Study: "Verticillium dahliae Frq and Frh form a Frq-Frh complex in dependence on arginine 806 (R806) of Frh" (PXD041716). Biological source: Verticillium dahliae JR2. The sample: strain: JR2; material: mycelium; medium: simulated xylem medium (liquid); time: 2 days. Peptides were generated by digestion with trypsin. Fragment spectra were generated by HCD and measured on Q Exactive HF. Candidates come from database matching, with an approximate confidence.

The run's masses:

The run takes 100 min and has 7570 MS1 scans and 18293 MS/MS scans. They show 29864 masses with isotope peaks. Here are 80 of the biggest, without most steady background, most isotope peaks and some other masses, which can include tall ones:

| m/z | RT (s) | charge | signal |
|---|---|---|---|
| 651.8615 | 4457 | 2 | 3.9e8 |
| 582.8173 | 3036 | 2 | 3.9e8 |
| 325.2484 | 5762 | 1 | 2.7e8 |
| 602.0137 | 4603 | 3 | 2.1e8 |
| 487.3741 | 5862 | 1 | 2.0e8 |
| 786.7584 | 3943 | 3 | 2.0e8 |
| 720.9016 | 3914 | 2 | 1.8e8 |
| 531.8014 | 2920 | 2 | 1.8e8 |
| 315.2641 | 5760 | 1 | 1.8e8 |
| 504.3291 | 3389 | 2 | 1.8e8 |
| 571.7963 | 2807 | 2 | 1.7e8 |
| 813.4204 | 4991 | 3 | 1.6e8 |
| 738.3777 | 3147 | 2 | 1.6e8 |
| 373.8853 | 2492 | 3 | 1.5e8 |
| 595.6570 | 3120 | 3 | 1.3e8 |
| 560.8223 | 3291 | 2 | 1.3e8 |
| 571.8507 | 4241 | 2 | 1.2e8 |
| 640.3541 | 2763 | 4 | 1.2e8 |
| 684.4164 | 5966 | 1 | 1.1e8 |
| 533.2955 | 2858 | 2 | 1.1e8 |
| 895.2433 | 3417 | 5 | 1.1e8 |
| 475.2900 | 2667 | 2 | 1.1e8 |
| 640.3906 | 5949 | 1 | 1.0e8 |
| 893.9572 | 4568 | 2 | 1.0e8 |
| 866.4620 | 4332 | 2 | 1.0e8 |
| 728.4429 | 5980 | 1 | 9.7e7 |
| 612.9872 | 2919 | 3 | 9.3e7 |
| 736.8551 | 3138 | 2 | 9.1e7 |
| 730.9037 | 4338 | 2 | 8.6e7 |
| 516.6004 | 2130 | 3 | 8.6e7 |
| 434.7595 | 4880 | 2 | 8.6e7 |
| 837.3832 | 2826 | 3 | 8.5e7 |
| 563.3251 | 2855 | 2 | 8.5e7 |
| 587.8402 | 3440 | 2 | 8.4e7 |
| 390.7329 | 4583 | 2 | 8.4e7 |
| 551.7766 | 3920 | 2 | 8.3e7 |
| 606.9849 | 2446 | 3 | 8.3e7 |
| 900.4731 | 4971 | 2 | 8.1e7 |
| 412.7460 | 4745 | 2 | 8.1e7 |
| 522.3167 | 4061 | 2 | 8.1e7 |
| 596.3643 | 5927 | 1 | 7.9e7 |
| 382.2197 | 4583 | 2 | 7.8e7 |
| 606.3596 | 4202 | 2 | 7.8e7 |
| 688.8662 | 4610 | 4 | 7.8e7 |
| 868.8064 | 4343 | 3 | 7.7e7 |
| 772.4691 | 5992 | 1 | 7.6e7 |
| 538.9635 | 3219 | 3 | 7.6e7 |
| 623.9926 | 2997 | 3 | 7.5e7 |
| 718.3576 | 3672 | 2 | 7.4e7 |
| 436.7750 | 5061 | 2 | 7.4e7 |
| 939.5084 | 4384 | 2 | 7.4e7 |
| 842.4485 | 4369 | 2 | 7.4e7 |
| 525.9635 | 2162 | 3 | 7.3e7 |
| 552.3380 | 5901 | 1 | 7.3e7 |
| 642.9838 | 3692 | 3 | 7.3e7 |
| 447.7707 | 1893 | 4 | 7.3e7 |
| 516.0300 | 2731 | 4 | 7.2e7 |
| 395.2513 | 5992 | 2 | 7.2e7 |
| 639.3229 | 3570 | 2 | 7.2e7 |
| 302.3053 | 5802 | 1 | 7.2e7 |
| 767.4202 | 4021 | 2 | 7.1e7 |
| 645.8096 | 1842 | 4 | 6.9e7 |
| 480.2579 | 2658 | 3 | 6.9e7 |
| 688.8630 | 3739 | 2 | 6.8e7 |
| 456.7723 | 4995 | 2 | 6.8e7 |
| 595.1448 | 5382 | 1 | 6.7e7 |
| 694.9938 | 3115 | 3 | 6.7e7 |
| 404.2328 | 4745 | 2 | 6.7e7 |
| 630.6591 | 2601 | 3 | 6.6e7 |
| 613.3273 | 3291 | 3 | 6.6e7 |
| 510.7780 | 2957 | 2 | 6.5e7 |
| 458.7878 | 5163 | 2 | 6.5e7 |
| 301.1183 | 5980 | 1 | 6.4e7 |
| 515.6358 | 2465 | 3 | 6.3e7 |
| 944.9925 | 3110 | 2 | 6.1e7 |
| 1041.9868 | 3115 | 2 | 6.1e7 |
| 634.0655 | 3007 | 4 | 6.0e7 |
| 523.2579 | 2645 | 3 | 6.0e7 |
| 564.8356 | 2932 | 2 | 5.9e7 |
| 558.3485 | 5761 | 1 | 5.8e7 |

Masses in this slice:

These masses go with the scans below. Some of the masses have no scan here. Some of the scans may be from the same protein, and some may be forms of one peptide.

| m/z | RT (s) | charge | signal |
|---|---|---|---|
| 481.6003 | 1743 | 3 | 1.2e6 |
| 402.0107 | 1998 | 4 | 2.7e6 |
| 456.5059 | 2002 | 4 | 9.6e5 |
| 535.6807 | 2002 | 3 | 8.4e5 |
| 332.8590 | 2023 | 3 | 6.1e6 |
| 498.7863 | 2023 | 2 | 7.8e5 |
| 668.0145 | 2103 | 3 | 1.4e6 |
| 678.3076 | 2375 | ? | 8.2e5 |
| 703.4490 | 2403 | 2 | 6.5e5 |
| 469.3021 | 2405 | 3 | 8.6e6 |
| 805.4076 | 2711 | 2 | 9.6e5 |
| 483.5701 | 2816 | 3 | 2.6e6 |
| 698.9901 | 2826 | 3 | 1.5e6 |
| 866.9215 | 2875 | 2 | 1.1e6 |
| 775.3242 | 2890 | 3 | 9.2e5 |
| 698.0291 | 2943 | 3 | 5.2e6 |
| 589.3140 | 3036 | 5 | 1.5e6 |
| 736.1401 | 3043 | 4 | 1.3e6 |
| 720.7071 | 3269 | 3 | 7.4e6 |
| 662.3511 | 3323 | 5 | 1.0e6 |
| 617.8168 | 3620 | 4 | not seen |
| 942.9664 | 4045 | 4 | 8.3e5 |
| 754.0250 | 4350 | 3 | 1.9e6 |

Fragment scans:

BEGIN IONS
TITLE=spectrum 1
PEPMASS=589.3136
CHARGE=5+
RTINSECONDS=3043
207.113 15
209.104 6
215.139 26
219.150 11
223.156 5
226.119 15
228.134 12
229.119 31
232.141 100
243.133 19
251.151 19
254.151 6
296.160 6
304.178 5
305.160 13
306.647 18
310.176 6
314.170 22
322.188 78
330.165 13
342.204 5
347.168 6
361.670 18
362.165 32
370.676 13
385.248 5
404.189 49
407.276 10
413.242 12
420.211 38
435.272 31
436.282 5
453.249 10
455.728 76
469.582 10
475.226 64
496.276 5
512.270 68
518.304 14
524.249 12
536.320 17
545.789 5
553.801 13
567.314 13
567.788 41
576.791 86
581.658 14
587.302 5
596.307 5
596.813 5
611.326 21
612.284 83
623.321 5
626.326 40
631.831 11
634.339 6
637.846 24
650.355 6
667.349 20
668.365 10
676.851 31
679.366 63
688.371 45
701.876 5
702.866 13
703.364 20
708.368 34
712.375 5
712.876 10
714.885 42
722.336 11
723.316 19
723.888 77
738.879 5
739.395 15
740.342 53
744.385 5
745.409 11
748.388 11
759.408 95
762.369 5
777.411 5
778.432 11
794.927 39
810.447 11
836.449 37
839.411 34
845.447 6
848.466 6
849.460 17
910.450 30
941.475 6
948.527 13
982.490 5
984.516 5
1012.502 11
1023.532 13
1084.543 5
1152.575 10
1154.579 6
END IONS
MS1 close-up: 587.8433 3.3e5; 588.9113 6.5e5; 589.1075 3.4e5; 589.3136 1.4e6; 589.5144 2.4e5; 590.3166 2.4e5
Leading candidate: LAHLTGDIREPATAAATVELAVQHAGN[Deamidated]GR via the M+2 peak
Probability correct: 90%
Marked peaks: y2 232.141, y3 347.168, y4 404.189, y5 475.226, y6 612.284, y6^2+ 306.647, y7 740.342, y7^2+ 370.676, y8 839.411, y8^2+ 420.211, y9 910.450, y9^2+ 455.728, y10 1023.532, y10^2+ 512.270, y11 1152.575, y11^2+ 576.791, y12^2+ 626.326, y13^2+ 676.851, y14^2+ 712.375, y20^2+ 982.490, b3 322.188, b4 435.272, b5 536.320, b7 708.368, b10^2+ 553.801, b12^2+ 637.846, b13^2+ 688.371, b14^2+ 723.888, b15^2+ 759.408, b16^2+ 794.927, b17^2+ 845.447, y7-NH3 723.316, y7-NH3^2+ 362.165, y11-H2O^2+ 567.788, y14-H2O^2+ 703.364, y15-H2O^2+ 738.879, b3-H2O 304.178, b5-H2O 518.304, b13-H2O^2+ 679.366, b14-H2O^2+ 714.885, b17-H2O^2+ 836.449, a4 407.276, internal AH 209.104, internal LT 215.139, internal HL-CO 223.156, internal VQ 228.134, internal DI 229.119, internal EL 243.133, internal HL 251.151, internal ELA-H2O 296.160, internal ELA 314.170, internal TVE 330.165, internal VEL 342.204, internal VELA 413.242, y14^2+ isotope 712.876

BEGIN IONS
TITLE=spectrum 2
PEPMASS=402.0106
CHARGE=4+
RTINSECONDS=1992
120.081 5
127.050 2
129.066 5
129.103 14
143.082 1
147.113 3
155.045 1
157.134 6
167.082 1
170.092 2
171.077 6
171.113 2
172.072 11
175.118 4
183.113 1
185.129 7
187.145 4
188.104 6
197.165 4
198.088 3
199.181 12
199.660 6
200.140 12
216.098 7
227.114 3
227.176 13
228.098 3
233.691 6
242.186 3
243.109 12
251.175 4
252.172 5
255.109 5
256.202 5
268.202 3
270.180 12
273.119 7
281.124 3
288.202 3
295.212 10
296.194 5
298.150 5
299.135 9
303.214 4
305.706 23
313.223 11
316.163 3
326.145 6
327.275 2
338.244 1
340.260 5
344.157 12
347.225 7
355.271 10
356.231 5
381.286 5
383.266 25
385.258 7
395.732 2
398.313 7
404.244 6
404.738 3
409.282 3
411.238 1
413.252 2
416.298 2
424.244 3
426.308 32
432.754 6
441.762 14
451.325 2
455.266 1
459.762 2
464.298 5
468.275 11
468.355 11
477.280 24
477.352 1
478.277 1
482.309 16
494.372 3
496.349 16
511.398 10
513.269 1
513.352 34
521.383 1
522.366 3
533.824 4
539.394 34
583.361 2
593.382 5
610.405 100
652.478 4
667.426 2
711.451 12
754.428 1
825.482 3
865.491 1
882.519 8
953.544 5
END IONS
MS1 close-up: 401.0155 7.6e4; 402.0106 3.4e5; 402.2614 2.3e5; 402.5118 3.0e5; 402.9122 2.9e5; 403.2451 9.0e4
Leading candidate: AKLILIAGNTPPLRK
Probability correct: 99%
Marked peaks: y1 147.113, y2 303.214, y3 416.298, y4 513.352, y5 610.405, y5^2+ 305.706, y6 711.451, y6^2+ 356.231, y7^2+ 413.252, y8 882.519, y8^2+ 441.762, y9^2+ 477.280, y10^2+ 533.824, b2 200.140, b3 313.223, b4 426.308, b5 539.394, b6 652.478, y1-H2O 129.103, y5-NH3 593.382, y6-H2O^2+ 347.225, y7-H2O^2+ 404.244, y7-NH3^2+ 404.738, y8-NH3 865.491, y8-H2O^2+ 432.754, y9-H2O^2+ 468.275, b2-NH3 183.113, b3-H2O 295.212, b3-NH3 296.194, b4-NH3 409.282, b5-H2O 521.383, b5-NH3 522.366, a4 398.313, a5 511.398, internal AG 129.066, internal IA-CO 157.134, internal GN 172.072, internal IA 185.129, internal NT-CO 188.104, internal NT-H2O 198.088, internal LI-CO 199.181, internal NT 216.098, internal LI 227.176, internal KL 242.186, internal AGN 243.109, internal GNT-H2O 255.109, internal GNT 273.119, internal LIL 340.260, internal AGNT 344.157, internal KLI 355.271, internal PPLR 464.298, internal KLIL 468.355

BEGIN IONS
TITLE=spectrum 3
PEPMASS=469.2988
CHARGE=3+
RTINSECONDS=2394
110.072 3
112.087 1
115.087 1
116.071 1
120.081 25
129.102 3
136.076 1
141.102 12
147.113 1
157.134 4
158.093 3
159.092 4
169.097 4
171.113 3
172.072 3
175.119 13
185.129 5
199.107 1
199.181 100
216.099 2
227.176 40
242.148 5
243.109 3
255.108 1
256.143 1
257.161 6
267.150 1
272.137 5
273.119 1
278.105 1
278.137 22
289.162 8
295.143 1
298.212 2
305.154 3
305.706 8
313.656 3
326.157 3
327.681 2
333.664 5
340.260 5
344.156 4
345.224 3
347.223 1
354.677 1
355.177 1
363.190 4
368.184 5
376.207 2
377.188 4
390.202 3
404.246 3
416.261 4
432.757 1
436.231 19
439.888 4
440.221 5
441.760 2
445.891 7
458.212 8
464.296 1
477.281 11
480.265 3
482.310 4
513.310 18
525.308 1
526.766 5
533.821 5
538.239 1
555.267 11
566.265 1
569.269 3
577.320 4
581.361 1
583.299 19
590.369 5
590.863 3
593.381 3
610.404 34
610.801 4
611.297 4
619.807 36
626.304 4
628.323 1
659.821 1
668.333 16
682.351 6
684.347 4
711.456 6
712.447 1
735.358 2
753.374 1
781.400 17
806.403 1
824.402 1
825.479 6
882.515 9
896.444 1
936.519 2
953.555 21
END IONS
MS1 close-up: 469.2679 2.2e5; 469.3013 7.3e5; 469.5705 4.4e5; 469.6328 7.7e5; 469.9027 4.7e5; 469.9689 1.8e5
Against scan 2, the neutral mass is about 199.14 Da lighter. The peaks in common include scan 2's y1, y5, y5^2+, y6, y8, y8^2+, y9^2+ and y10^2+. Moved by the same mass: scan 2's b4 to 227.176 (b2 here), b5 to 340.260 (b3 here).
Leading candidate: LILIAGNTPPLRK
Probability correct: 99%
Marked peaks: y1 147.113, y5 610.404, y5^2+ 305.706, y6 711.456, y8 882.515, y8^2+ 441.760, y9 953.555, y9^2+ 477.281, y10^2+ 533.821, y11^2+ 590.369, b2 227.176, b3 340.260, y1-H2O 129.102, y5-NH3 593.381, y6-H2O^2+ 347.223, y7-H2O^2+ 404.246, y8-H2O^2+ 432.757, y9-NH3 936.519, y10-NH3^2+ 525.308, y11-H2O^2+ 581.361, a2 199.181, internal AGN 243.109, internal GNT-H2O 255.108, internal GNT 273.119, internal LIA 298.212, internal AGNT 344.156, internal PPLR 464.296, Imm-R-NH3 112.087

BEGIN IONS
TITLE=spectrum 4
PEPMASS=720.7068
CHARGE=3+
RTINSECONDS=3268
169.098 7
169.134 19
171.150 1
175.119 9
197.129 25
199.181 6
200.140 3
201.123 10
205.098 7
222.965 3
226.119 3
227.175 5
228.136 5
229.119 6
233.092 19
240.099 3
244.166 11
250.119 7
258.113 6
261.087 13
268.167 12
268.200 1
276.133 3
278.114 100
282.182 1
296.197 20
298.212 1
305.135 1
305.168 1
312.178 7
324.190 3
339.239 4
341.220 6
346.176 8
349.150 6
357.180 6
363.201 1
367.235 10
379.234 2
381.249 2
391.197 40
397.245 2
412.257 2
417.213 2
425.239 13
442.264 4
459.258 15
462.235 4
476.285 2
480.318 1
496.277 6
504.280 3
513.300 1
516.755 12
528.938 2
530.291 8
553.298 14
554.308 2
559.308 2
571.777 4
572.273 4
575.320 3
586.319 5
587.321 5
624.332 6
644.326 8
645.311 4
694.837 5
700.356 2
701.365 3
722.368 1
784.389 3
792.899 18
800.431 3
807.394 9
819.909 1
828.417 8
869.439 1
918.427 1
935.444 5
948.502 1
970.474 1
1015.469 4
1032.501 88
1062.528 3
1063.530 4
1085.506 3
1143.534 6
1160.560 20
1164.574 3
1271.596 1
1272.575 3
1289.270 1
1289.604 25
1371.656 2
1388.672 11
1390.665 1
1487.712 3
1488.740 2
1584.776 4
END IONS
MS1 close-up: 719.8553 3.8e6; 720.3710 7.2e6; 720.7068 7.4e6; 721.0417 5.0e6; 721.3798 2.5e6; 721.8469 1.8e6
Leading candidate: no reliable match

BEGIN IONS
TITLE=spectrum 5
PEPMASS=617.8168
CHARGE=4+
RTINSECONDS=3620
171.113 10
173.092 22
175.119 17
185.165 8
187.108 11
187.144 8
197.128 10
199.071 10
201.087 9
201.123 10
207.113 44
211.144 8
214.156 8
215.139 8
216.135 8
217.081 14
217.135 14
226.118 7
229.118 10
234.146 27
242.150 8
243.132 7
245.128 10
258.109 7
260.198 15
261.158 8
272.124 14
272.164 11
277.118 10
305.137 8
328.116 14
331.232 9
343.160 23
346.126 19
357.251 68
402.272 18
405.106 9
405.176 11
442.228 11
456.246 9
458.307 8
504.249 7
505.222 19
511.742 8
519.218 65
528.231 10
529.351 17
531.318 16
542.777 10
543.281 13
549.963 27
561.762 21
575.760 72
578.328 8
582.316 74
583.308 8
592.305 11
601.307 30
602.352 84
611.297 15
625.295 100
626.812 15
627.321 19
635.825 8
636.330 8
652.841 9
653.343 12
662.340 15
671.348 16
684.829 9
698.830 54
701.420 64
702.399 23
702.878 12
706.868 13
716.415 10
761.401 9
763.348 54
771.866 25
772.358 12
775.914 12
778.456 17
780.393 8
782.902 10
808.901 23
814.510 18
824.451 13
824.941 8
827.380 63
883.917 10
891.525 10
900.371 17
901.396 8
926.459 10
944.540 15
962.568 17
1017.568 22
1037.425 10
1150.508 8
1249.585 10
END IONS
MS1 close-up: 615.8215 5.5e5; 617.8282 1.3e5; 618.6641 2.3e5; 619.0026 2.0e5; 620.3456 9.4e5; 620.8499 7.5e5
Leading candidate: RSPEEEGDHLVFEQLVAEAAIK via the M+1 peak
Probability correct: 99%
Marked peaks: y2 260.198, y3 331.232, y4 402.272, y5 531.318, y6 602.352, y7 701.420, y8 814.510, b8 900.371, b9 1037.425, b9^2+ 519.218, b10 1150.508, b10^2+ 575.760, b11 1249.585, b11^2+ 625.295, b12^2+ 698.830, b13^2+ 763.348, b14^2+ 827.380, b15^2+ 883.917, internal AEA 272.124, internal AEAA 343.160, internal FEQ 405.176, internal VFEQ 504.249

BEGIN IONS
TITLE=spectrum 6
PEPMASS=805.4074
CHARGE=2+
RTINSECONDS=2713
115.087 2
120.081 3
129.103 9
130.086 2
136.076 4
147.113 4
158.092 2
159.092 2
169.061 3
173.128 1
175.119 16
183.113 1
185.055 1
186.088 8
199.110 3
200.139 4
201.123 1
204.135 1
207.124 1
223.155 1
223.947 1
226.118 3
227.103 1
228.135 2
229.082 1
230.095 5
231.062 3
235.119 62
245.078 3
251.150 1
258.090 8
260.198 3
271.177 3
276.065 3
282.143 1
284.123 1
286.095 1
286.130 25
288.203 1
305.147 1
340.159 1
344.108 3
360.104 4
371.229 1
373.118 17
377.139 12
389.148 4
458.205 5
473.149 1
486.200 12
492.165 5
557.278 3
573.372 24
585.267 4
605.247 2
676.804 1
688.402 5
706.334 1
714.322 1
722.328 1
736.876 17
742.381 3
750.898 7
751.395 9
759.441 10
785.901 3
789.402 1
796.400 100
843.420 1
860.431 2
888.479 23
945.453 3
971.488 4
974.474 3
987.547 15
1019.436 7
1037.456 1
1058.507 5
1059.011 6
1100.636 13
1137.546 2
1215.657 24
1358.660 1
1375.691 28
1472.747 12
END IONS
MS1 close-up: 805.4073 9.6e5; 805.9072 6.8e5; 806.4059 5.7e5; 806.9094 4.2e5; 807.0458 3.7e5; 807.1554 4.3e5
Leading candidate: HPC[Carbamidomethyl]DLVEADATLLR
Probability correct: 99%
Marked peaks: y1 175.119, y2 288.203, y5 573.372, y6 688.402, y7 759.441, y8 888.479, y9 987.547, y10 1100.636, y11 1215.657, y12 1375.691, y13 1472.747, y13^2+ 736.876, b2 235.119, b6 722.328, y1-NH3 158.092, y2-NH3 271.177, y12-NH3 1358.660, b3-H2O 377.139, b4-H2O 492.165, b5-H2O 605.247, b9-H2O 1019.436, a2 207.124, p-H2O^2+ 796.400, internal PC[Carbamidomethyl]-CO 230.095, internal PC[Carbamidomethyl] 258.090, internal C[Carbamidomethyl]D 276.065, internal PC[Carbamidomethyl]D 373.118, internal C[Carbamidomethyl]DL 389.148, internal PC[Carbamidomethyl]DL 486.200, internal PC[Carbamidomethyl]DLV 585.267

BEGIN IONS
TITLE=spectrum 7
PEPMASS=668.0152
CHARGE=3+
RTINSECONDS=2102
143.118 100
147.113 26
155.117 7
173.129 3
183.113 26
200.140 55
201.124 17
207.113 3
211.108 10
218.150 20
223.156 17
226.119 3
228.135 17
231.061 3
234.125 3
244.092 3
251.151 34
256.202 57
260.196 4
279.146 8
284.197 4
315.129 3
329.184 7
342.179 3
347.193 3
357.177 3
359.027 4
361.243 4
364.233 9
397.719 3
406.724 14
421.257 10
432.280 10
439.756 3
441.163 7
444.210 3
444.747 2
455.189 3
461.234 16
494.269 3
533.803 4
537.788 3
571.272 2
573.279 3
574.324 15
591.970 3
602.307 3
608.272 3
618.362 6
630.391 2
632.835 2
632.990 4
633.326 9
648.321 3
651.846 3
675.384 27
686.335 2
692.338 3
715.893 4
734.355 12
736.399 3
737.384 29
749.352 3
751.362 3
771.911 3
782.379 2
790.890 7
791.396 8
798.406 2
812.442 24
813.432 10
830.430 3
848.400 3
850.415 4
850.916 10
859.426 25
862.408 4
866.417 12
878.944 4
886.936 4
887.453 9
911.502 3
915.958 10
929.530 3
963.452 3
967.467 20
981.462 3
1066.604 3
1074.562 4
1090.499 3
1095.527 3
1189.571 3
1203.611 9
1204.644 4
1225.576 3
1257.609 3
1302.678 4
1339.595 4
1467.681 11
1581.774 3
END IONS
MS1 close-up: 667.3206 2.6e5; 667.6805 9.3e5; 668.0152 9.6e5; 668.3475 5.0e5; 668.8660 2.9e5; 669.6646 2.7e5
Leading candidate: NLNNDKVEYVHGWATLK via the M+1 peak
Probability correct: 99%
Marked peaks: y1 147.113, y2 260.196, y3 361.243, y4 432.280, y5 618.362, y6 675.384, y7 812.442, y7^2+ 406.724, y8 911.502, y9 1074.562, y9^2+ 537.788, y10 1203.611, y10^2+ 602.307, y11 1302.678, y11^2+ 651.846, y12^2+ 715.893, y14^2+ 830.430, y15^2+ 887.453, y15^3+ 591.970, b2 228.135, b3 342.179, b7 798.406, b9 1090.499, b10 1189.571, b12^2+ 692.338, y6-H2O^2+ 329.184, y7-H2O^2+ 397.719, y15-NH3^2+ 878.944, b2-NH3 211.108, b15-H2O^2+ 862.408, a2 200.140

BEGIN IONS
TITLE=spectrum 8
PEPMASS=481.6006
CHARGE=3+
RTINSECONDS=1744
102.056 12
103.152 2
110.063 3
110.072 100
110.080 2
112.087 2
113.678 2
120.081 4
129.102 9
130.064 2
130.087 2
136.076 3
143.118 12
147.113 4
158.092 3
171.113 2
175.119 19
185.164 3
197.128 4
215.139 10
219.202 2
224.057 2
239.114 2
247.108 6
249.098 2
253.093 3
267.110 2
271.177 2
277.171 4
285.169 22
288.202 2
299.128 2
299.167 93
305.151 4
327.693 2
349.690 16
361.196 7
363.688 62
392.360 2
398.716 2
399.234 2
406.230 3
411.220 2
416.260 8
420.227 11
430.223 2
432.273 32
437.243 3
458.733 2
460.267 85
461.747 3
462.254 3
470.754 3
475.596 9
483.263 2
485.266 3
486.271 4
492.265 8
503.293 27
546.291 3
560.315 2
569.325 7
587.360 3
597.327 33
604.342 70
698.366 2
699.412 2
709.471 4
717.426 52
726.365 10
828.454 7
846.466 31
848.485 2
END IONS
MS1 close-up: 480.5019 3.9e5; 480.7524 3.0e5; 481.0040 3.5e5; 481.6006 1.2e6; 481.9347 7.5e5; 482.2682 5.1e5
Leading candidate: RFGVHELTSQLR
Probability correct: 99%
Marked peaks: y1 175.119, y2 288.202, y3 416.260, y4 503.293, y5 604.342, y6 717.426, y7 846.466, y8^2+ 492.265, b3 361.196, b4 460.267, b5 597.327, b5^2+ 299.167, b6 726.365, b6^2+ 363.688, b7^2+ 420.227, b8^2+ 470.754, y1-NH3 158.092, y2-NH3 271.177, y3-NH3 399.234, y4-NH3 486.271, y6-H2O 699.412, y7-H2O 828.454, y8-H2O^2+ 483.263, b7-H2O^2+ 411.220, b8-H2O^2+ 461.747, a4 432.273, p-H2O^3+ 475.596, internal LT-H2O 197.128, internal LT 215.139, internal HE-CO 239.114, internal HE-H2O 249.098, internal HE 267.110, Imm-E 102.056, Imm-H 110.072, Imm-R-NH3 112.087, Imm-F 120.081

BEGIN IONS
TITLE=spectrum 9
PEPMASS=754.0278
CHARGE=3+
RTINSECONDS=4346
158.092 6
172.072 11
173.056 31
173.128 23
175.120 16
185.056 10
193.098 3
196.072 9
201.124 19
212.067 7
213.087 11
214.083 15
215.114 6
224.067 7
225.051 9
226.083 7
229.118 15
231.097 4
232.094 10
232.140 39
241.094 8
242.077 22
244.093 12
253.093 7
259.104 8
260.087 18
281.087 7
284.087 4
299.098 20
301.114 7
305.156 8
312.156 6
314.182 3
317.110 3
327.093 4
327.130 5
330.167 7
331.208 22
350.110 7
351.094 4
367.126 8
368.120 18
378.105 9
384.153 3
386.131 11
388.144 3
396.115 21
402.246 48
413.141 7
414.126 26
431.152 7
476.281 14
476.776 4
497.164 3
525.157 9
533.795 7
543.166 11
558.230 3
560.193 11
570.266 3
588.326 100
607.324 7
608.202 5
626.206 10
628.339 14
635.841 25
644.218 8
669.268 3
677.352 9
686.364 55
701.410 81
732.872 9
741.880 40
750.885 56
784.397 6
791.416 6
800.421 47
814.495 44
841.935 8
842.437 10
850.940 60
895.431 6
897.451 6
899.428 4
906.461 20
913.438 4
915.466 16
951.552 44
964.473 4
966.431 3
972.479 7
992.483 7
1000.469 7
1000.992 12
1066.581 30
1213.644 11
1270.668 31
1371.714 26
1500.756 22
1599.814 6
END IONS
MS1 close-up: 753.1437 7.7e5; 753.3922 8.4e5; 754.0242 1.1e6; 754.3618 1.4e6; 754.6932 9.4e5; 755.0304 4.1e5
Leading candidate: DGSGNETVETGFDHLIWAVGR
Probability correct: 99%
Marked peaks: y1 175.120, y2 232.140, y3 331.208, y4 402.246, y5 588.326, y6 701.410, y7 814.495, y8 951.552, y8^2+ 476.281, y9 1066.581, y9^2+ 533.795, y10 1213.644, y10^2+ 607.324, y11 1270.668, y11^2+ 635.841, y12 1371.714, y12^2+ 686.364, y13 1500.756, y13^2+ 750.885, y14 1599.814, y14^2+ 800.421, y15^2+ 850.940, y16^2+ 915.466, y17^2+ 972.479, y18^2+ 1000.992, b2 173.056, b3 260.087, b4 317.110, b5 431.152, b6 560.193, y1-NH3 158.092, y2-NH3 215.114, y3-NH3 314.182, y12-H2O^2+ 677.352, y13-H2O^2+ 741.880, y14-H2O^2+ 791.416, y15-H2O^2+ 841.935, y15-NH3^2+ 842.437, y16-H2O^2+ 906.461, y18-NH3^2+ 992.483, b3-H2O 242.077, b4-H2O 299.098, b5-H2O 413.141, b5-NH3 414.126, b6-NH3 543.166, b7-NH3 644.218, a3 232.094, internal GN 172.072, internal TV-CO 173.128, internal TV 201.124, internal ET-H2O 213.087, internal NE-H2O 226.083, internal VE 229.118, internal ET 231.097, internal SGN-H2O 241.094, internal NE 244.093, internal DH 253.093, internal SGN 259.104, internal GNE 301.114, internal ETV-H2O 312.156, internal ETV 330.167, internal SGNE 388.144

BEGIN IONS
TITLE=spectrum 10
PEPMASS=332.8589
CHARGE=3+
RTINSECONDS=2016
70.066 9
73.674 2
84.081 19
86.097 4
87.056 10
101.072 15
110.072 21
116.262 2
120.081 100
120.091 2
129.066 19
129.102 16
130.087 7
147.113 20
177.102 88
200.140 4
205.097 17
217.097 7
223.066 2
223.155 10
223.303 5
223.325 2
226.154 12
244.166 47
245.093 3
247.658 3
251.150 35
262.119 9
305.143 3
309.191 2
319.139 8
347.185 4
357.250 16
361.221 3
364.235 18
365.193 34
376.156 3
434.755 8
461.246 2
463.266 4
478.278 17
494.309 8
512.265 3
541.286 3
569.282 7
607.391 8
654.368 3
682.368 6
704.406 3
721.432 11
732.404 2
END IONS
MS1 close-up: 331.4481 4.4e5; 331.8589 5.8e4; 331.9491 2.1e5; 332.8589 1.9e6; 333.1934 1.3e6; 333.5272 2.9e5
Leading candidate: AGFNLHLPK
Probability correct: 99%
Marked peaks: y1 147.113, y2 244.166, y3 357.250, y4 494.309, y4^2+ 247.658, y5 607.391, y6 721.432, y6^2+ 361.221, y7^2+ 434.755, y8^2+ 463.266, b2 129.066, y1-H2O 129.102, y1-NH3 130.087, y2-H2O 226.154, y6-NH3 704.406, a2 101.072, internal GF-CO 177.102, internal GF 205.097, internal LH-CO 223.155, internal LH 251.150, internal FN 262.119, internal GFN 319.139, internal LHL 364.235, internal NLH 365.193, internal NLHL 478.278, internal FNLH 512.265, Imm-P 70.066, Imm-K-NH3 84.081, Imm-L/I 86.097, Imm-N 87.056, Imm-H 110.072, Imm-F 120.081

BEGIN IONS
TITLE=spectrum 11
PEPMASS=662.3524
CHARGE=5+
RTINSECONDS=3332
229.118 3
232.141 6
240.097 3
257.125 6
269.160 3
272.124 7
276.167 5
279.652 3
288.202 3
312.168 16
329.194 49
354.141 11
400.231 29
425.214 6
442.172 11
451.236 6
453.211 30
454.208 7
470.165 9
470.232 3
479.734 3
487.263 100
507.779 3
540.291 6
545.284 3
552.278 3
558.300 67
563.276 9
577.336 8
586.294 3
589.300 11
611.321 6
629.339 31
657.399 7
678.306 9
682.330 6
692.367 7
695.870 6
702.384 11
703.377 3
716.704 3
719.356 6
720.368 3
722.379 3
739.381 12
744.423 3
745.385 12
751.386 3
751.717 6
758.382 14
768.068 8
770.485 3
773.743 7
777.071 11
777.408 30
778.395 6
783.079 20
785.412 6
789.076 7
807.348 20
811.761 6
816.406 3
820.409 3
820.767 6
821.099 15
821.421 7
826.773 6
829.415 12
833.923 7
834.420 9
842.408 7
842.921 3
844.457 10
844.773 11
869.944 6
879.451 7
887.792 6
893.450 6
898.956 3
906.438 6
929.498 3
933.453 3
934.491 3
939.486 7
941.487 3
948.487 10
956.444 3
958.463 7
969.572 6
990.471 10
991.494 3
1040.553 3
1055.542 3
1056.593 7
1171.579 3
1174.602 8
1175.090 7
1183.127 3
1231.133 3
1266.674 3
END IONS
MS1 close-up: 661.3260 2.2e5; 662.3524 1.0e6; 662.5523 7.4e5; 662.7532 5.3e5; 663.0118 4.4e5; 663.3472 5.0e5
Leading candidate: QGANVVVNHLGLEKDQPHLDSLIAEAASAPGR via the M+1 peak
Probability correct: 85%
Marked peaks: y2 232.141, y3 329.194, y4 400.231, y5 487.263, y6 558.300, y6^2+ 279.652, y7 629.339, y8 758.382, y9 829.415, b3 257.125, b5 470.232, b20^3+ 722.379, b21^3+ 751.386, b22^2+ 1183.127, b22^3+ 789.076, b23^3+ 826.773, y3-NH3 312.168, y6-H2O 540.291, y7-H2O 611.321, y15-H2O^2+ 745.385, b3-NH3 240.097, b4-NH3 354.141, b5-NH3 453.211, b6-NH3 552.278, b9-H2O^2+ 451.236, b10-H2O^2+ 507.779, b22-NH3^2+ 1174.602, b23-NH3^2+ 1231.133, b24-NH3^2+ 1266.674, internal LD 229.118, internal AEA 272.124, b21^3+ isotope 751.717

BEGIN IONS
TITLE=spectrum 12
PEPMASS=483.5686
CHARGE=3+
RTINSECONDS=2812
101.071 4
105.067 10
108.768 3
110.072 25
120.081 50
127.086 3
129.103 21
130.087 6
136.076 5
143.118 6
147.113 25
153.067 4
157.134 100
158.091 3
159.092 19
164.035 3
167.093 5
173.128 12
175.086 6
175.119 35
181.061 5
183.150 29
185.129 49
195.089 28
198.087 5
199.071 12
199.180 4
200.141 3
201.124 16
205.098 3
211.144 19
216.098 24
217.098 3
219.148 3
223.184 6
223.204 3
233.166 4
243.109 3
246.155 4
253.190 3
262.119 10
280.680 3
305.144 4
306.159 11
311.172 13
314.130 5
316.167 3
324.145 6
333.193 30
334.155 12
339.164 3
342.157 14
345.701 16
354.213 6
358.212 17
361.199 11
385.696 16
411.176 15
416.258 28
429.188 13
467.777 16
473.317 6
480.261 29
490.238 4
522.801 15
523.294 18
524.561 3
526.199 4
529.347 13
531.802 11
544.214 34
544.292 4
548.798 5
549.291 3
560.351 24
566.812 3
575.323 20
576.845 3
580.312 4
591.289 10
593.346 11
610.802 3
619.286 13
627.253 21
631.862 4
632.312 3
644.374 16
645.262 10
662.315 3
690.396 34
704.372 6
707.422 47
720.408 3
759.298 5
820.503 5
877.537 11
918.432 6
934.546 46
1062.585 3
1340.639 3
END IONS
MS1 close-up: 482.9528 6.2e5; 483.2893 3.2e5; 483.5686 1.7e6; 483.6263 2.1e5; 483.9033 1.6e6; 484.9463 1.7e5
Leading candidate: HGFSDTNPIFWK
Probability correct: 99%
Marked peaks: y1 147.113, y2 333.193, y3 480.261, y4 593.346, y5 690.396, y5^2+ 345.701, b2 195.089, b3 342.157, b4 429.188, b5 544.214, b6 645.262, b7 759.298, y1-H2O 129.103, y1-NH3 130.087, y2-NH3 316.167, b3-H2O 324.145, b4-H2O 411.176, b5-H2O 526.199, b6-H2O 627.253, b6-H2O^2+ 314.130, a2 167.093, internal PIF 358.212, internal PIFW 544.292, Imm-H 110.072, Imm-F 120.081, Imm-W 159.092

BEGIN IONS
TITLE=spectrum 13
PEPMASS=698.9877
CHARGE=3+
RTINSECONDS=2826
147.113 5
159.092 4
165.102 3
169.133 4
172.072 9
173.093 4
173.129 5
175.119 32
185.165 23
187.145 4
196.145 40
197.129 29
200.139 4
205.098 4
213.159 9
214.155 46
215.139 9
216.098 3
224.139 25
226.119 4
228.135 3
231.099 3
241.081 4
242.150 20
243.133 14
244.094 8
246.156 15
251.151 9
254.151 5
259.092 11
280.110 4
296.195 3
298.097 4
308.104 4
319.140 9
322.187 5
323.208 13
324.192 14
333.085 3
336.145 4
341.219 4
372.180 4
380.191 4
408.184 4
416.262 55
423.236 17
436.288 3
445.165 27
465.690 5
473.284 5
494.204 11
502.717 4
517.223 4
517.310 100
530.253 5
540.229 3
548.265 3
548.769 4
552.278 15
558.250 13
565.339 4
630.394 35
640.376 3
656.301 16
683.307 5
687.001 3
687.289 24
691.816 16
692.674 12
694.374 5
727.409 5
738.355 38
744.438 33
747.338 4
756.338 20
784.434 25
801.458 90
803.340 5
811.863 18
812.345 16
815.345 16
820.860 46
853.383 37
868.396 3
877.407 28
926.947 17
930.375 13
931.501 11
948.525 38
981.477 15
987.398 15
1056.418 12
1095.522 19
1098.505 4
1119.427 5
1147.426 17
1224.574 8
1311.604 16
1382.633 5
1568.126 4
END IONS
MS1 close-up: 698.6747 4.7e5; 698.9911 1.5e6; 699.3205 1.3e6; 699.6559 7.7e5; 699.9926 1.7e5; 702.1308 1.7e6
Leading candidate: FC[Carbamidomethyl]HLEQDGC[Carbamidomethyl]FGNLTGIAR
Probability correct: 99%
Marked peaks: y1 175.119, y2 246.156, y4 416.262, y5 517.310, y6 630.394, y7 744.438, y8 801.458, y9 948.525, b2 308.104, b3 445.165, b4 558.250, b5 687.289, b6 815.345, b6^2+ 408.184, b7 930.375, b7^2+ 465.690, b8 987.398, b8^2+ 494.204, b9 1147.426, y7-NH3 727.409, y8-NH3 784.434, y9-NH3 931.501, a2 280.110, a4 530.253, a9 1119.427, internal GN 172.072, internal LT-CO 187.145, internal LT-H2O 197.129, internal NL-CO 200.139, internal FG 205.098, internal LT 215.139, internal QD-CO 216.098, internal NL 228.135, internal GIA 242.150, internal LE 243.133, internal QD 244.094, internal HL 251.151, internal C[Carbamidomethyl]H 298.097, internal FGN 319.140, internal DGC[Carbamidomethyl] 333.085, internal HLE 380.191

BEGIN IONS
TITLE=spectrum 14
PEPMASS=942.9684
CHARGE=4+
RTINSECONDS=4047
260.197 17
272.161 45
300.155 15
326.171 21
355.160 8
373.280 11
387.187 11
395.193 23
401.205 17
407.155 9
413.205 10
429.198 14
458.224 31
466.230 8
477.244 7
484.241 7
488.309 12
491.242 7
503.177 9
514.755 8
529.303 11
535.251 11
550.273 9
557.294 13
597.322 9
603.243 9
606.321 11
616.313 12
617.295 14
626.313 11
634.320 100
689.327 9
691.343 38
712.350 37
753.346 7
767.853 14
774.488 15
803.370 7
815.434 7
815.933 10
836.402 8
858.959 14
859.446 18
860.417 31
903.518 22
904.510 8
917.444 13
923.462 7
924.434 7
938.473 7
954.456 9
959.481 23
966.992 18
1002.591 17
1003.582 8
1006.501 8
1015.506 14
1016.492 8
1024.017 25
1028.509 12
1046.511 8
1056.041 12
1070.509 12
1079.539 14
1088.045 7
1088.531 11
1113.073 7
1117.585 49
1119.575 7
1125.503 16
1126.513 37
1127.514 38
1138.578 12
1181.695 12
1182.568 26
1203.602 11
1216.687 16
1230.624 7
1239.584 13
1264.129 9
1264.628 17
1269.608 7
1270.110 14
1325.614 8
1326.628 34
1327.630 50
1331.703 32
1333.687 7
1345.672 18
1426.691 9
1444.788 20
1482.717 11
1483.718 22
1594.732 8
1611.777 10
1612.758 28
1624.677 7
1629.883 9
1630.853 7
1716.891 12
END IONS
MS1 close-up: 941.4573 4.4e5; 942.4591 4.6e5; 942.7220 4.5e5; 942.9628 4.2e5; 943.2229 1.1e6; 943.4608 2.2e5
Leading candidate: KDQYVPEVSALDFTQNSESGQLDVDVETK[Carboxymethyl]DLLK
Probability correct: 70%
Marked peaks: y2 260.197, y3 373.280, y4 488.309, y7 904.510, y8 1003.582, y14 1630.853, y14^2+ 815.933, y15^2+ 859.446, y16^3+ 616.313, y19^2+ 1088.531, y22^2+ 1270.110, y23^2+ 1326.628, b4 535.251, b5 634.320, b7 860.417, b8 959.481, b9 1046.511, b11 1230.624, b12 1345.672, y18-H2O^2+ 1015.506, y19-H2O^2+ 1079.539, y21-H2O^2+ 1203.602, b3-NH3 355.160, b5-NH3 617.295, b9-H2O 1028.509, b9-H2O^2+ 514.755, b10-H2O^2+ 550.273, b12-H2O 1327.630, a5 606.321, p-H2O^4+ 938.473, internal SAL 272.161, internal ALD 300.155, internal VPE 326.171, internal EVSA 387.187, internal DQY 407.155, internal PEVS 413.205, internal DVDV 429.198, internal PEVSA 484.241, internal PEVSAL 597.322

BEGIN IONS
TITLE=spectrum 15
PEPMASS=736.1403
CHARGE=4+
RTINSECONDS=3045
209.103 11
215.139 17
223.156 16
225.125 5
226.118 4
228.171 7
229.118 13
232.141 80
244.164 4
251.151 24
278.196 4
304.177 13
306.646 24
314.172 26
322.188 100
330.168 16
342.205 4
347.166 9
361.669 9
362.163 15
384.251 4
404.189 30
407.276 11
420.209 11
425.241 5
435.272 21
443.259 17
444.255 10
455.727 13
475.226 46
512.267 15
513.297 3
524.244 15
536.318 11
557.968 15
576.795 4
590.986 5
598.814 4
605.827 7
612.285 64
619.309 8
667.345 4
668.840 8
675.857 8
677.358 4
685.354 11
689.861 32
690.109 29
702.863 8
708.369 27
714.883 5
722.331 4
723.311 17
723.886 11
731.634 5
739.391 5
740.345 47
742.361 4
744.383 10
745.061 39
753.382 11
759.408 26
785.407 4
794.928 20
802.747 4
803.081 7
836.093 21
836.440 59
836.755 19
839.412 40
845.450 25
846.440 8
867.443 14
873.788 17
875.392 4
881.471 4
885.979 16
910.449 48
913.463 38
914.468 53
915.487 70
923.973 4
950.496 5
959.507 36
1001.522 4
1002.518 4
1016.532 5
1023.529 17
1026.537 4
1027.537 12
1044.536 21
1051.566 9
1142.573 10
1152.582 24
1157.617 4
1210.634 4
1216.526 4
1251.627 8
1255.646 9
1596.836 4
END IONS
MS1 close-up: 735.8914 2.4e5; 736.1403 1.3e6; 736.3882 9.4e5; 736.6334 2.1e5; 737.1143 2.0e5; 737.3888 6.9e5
Leading candidate: LAHLTGDIREPATAAATVELAVQHAGN[Deamidated]GR via the M+1 peak
Probability correct: 90%
Marked peaks: y2 232.141, y3 347.166, y4 404.189, y5 475.226, y6 612.285, y6^2+ 306.646, y7 740.345, y8 839.412, y8^2+ 420.209, y9 910.449, y9^2+ 455.727, y10 1023.529, y10^2+ 512.267, y11 1152.582, y11^2+ 576.795, y22^3+ 745.061, y25^3+ 836.093, y26^3+ 873.788, y27^4+ 689.861, b3 322.188, b4 435.272, b5 536.318, b7 708.369, b14^2+ 723.886, b15^2+ 759.408, b16^2+ 794.928, b17^2+ 845.450, b19^2+ 959.507, b21^2+ 1051.566, y7-NH3 723.311, y7-NH3^2+ 362.163, b3-H2O 304.177, b14-H2O^2+ 714.883, b17-H2O^2+ 836.440, b18-H2O^2+ 885.979, b19-H2O^2+ 950.496, a4 407.276, p-NH3^4+ 731.634, internal AH 209.103, internal LT 215.139, internal HL-CO 223.156, internal DI 229.118, internal HL 251.151, internal ELA 314.172, internal TVE 330.168, internal VEL 342.205, y27^4+ isotope 690.109

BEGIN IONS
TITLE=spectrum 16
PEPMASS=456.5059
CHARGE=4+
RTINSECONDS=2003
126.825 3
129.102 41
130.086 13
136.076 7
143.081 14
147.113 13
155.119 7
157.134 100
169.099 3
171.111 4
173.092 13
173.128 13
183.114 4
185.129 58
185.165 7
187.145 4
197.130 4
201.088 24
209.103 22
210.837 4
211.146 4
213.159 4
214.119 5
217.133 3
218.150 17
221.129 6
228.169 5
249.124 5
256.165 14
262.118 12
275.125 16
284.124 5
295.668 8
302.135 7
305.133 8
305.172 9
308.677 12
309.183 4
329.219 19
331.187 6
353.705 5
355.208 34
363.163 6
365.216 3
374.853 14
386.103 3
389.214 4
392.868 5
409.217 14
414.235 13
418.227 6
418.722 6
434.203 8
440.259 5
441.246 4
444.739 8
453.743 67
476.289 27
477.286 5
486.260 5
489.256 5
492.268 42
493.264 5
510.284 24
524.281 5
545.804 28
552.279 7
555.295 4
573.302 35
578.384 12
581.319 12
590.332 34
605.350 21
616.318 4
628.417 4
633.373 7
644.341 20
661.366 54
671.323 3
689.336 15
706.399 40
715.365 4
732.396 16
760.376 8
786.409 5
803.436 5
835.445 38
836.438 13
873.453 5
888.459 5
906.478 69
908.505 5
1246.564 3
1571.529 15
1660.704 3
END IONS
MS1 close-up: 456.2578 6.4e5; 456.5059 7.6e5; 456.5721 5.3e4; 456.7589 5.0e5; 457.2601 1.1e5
Leading candidate: KVTFNAAAIAETIHHAK via the M+1 peak
Probability correct: 99%
Marked peaks: y1 147.113, y2 218.150, y3 355.208, y4 492.268, y5 605.350, y6 706.399, y6^2+ 353.705, y7 835.445, y7^2+ 418.227, y8 906.478, y8^2+ 453.743, y9^2+ 510.284, y10^2+ 545.804, y11^2+ 581.319, b2 228.169, b3 329.219, b4 476.289, b5 590.332, b5^2+ 295.668, b6 661.366, b6^2+ 331.187, b7 732.396, b8 803.436, y1-H2O 129.102, y1-NH3 130.086, y7-H2O^2+ 409.217, y8-H2O 888.459, y8-H2O^2+ 444.739, b2-NH3 211.146, b5-NH3 573.302, b6-NH3 644.341, b8-NH3 786.409, a6 633.373, internal AA 143.081, internal AI-CO 157.134, internal AE-CO 173.092, internal AI 185.129, internal AE 201.088, internal HA 209.103, internal AAA 214.119, internal TF-CO 221.129, internal TF 249.124, internal AAI 256.165, internal FN 262.118, internal HH 275.125, internal AET-H2O 284.124, internal AET 302.135, internal TFN 363.163, internal TFNA 434.203, internal TIHH 489.256

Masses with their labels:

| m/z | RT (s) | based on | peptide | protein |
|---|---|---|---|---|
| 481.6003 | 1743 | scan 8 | RFGVHELTSQLR | Lactase (A0AA44WEA4) |
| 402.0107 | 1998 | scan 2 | AKLILIAGNTPPLRK | Ribosomal protein eL8/eL30/eS12/Gadd45 domain-containing protein (A0A2J8F5I0) |
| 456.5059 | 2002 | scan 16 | KVTFNAAAIAETIHHAK via the M+1 peak | Multifunctional fusion protein (A0A444RKS8) |
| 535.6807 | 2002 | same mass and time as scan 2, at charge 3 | AKLILIAGNTPPLRK | Ribosomal protein eL8/eL30/eS12/Gadd45 domain-containing protein (A0A2J8F5I0) |
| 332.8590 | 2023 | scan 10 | AGFNLHLPK | Lactase (A0AA44WEA4) |
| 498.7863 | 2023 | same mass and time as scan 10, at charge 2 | AGFNLHLPK | Lactase (A0AA44WEA4) |
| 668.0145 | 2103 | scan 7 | NLNNDKVEYVHGWATLK via the M+1 peak | Multifunctional fusion protein (A0A444RKS8) |
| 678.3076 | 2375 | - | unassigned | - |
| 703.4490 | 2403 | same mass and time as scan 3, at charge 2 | LILIAGNTPPLRK | Ribosomal protein eL8/eL30/eS12/Gadd45 domain-containing protein (A0A2J8F5I0) |
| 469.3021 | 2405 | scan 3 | LILIAGNTPPLRK | Ribosomal protein eL8/eL30/eS12/Gadd45 domain-containing protein (A0A2J8F5I0) |
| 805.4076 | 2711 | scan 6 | HPC[Carbamidomethyl]DLVEADATLLR | Lactase (A0AA44WEA4) |
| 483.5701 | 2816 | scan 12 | HGFSDTNPIFWK | Proteasome subunit beta (A0A2J8DEN8) |
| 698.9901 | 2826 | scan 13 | FC[Carbamidomethyl]HLEQDGC[Carbamidomethyl]FGNLTGIAR | Histidine biosynthesis trifunctional protein (A0A2J8CGL9) |
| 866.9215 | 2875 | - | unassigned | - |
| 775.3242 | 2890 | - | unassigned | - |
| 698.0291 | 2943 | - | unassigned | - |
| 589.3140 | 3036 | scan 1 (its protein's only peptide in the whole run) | LAHLTGDIREPATAAATVELAVQHAGN[Deamidated]GR via the M+2 peak | Short-chain dehydrogenase (A0A2J8CG44) (rests on one peptide) |
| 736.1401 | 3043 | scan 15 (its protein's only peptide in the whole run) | LAHLTGDIREPATAAATVELAVQHAGN[Deamidated]GR via the M+1 peak | Short-chain dehydrogenase (A0A2J8CG44) (rests on one peptide) |
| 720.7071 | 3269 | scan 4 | unassigned | - |
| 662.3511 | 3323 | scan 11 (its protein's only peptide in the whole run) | QGANVVVNHLGLEKDQPHLDSLIAEAASAPGR via the M+1 peak | Short-chain dehydrogenase (A0A2J8CG44) (rests on one peptide) |
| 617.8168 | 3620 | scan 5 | RSPEEEGDHLVFEQLVAEAAIK via the M+1 peak | J domain-containing protein (A0A444RZL8) |
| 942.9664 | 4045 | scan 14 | KDQYVPEVSALDFTQNSESGQLDVDVETK[Carboxymethyl]DLLK (uncertain) | 40S ribosomal protein S17 (A0A2J8BTM0), if the peptide is right |
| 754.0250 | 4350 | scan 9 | DGSGNETVETGFDHLIWAVGR | Multifunctional fusion protein (A0A444RKS8) |

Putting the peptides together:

- Scans 1, 11 and 15: 2 peptides of Short-chain dehydrogenase (BJF96_g979, A0A2J8CG44). These scans cover residues 32-92 of its 264 residues.
- Scans 2 and 3: 2 peptides of Ribosomal protein eL8/eL30/eS12/Gadd45 domain-containing protein (BJF96_g7222, A0A2J8F5I0). These scans cover residues 43-57 of its 110 residues.
- Scans 6, 8 and 10: 3 peptides of Lactase (BJF96_g6796, A0AA44WEA4). These scans cover residues 814-825, 886-894 and 994-1007 of its 1046 residues.
- Scans 7, 9 and 16: 3 peptides of Multifunctional fusion protein (VDGE_07524, A0A444RKS8). These scans cover residues 520-536, 571-587 and 723-743 of its 934 residues.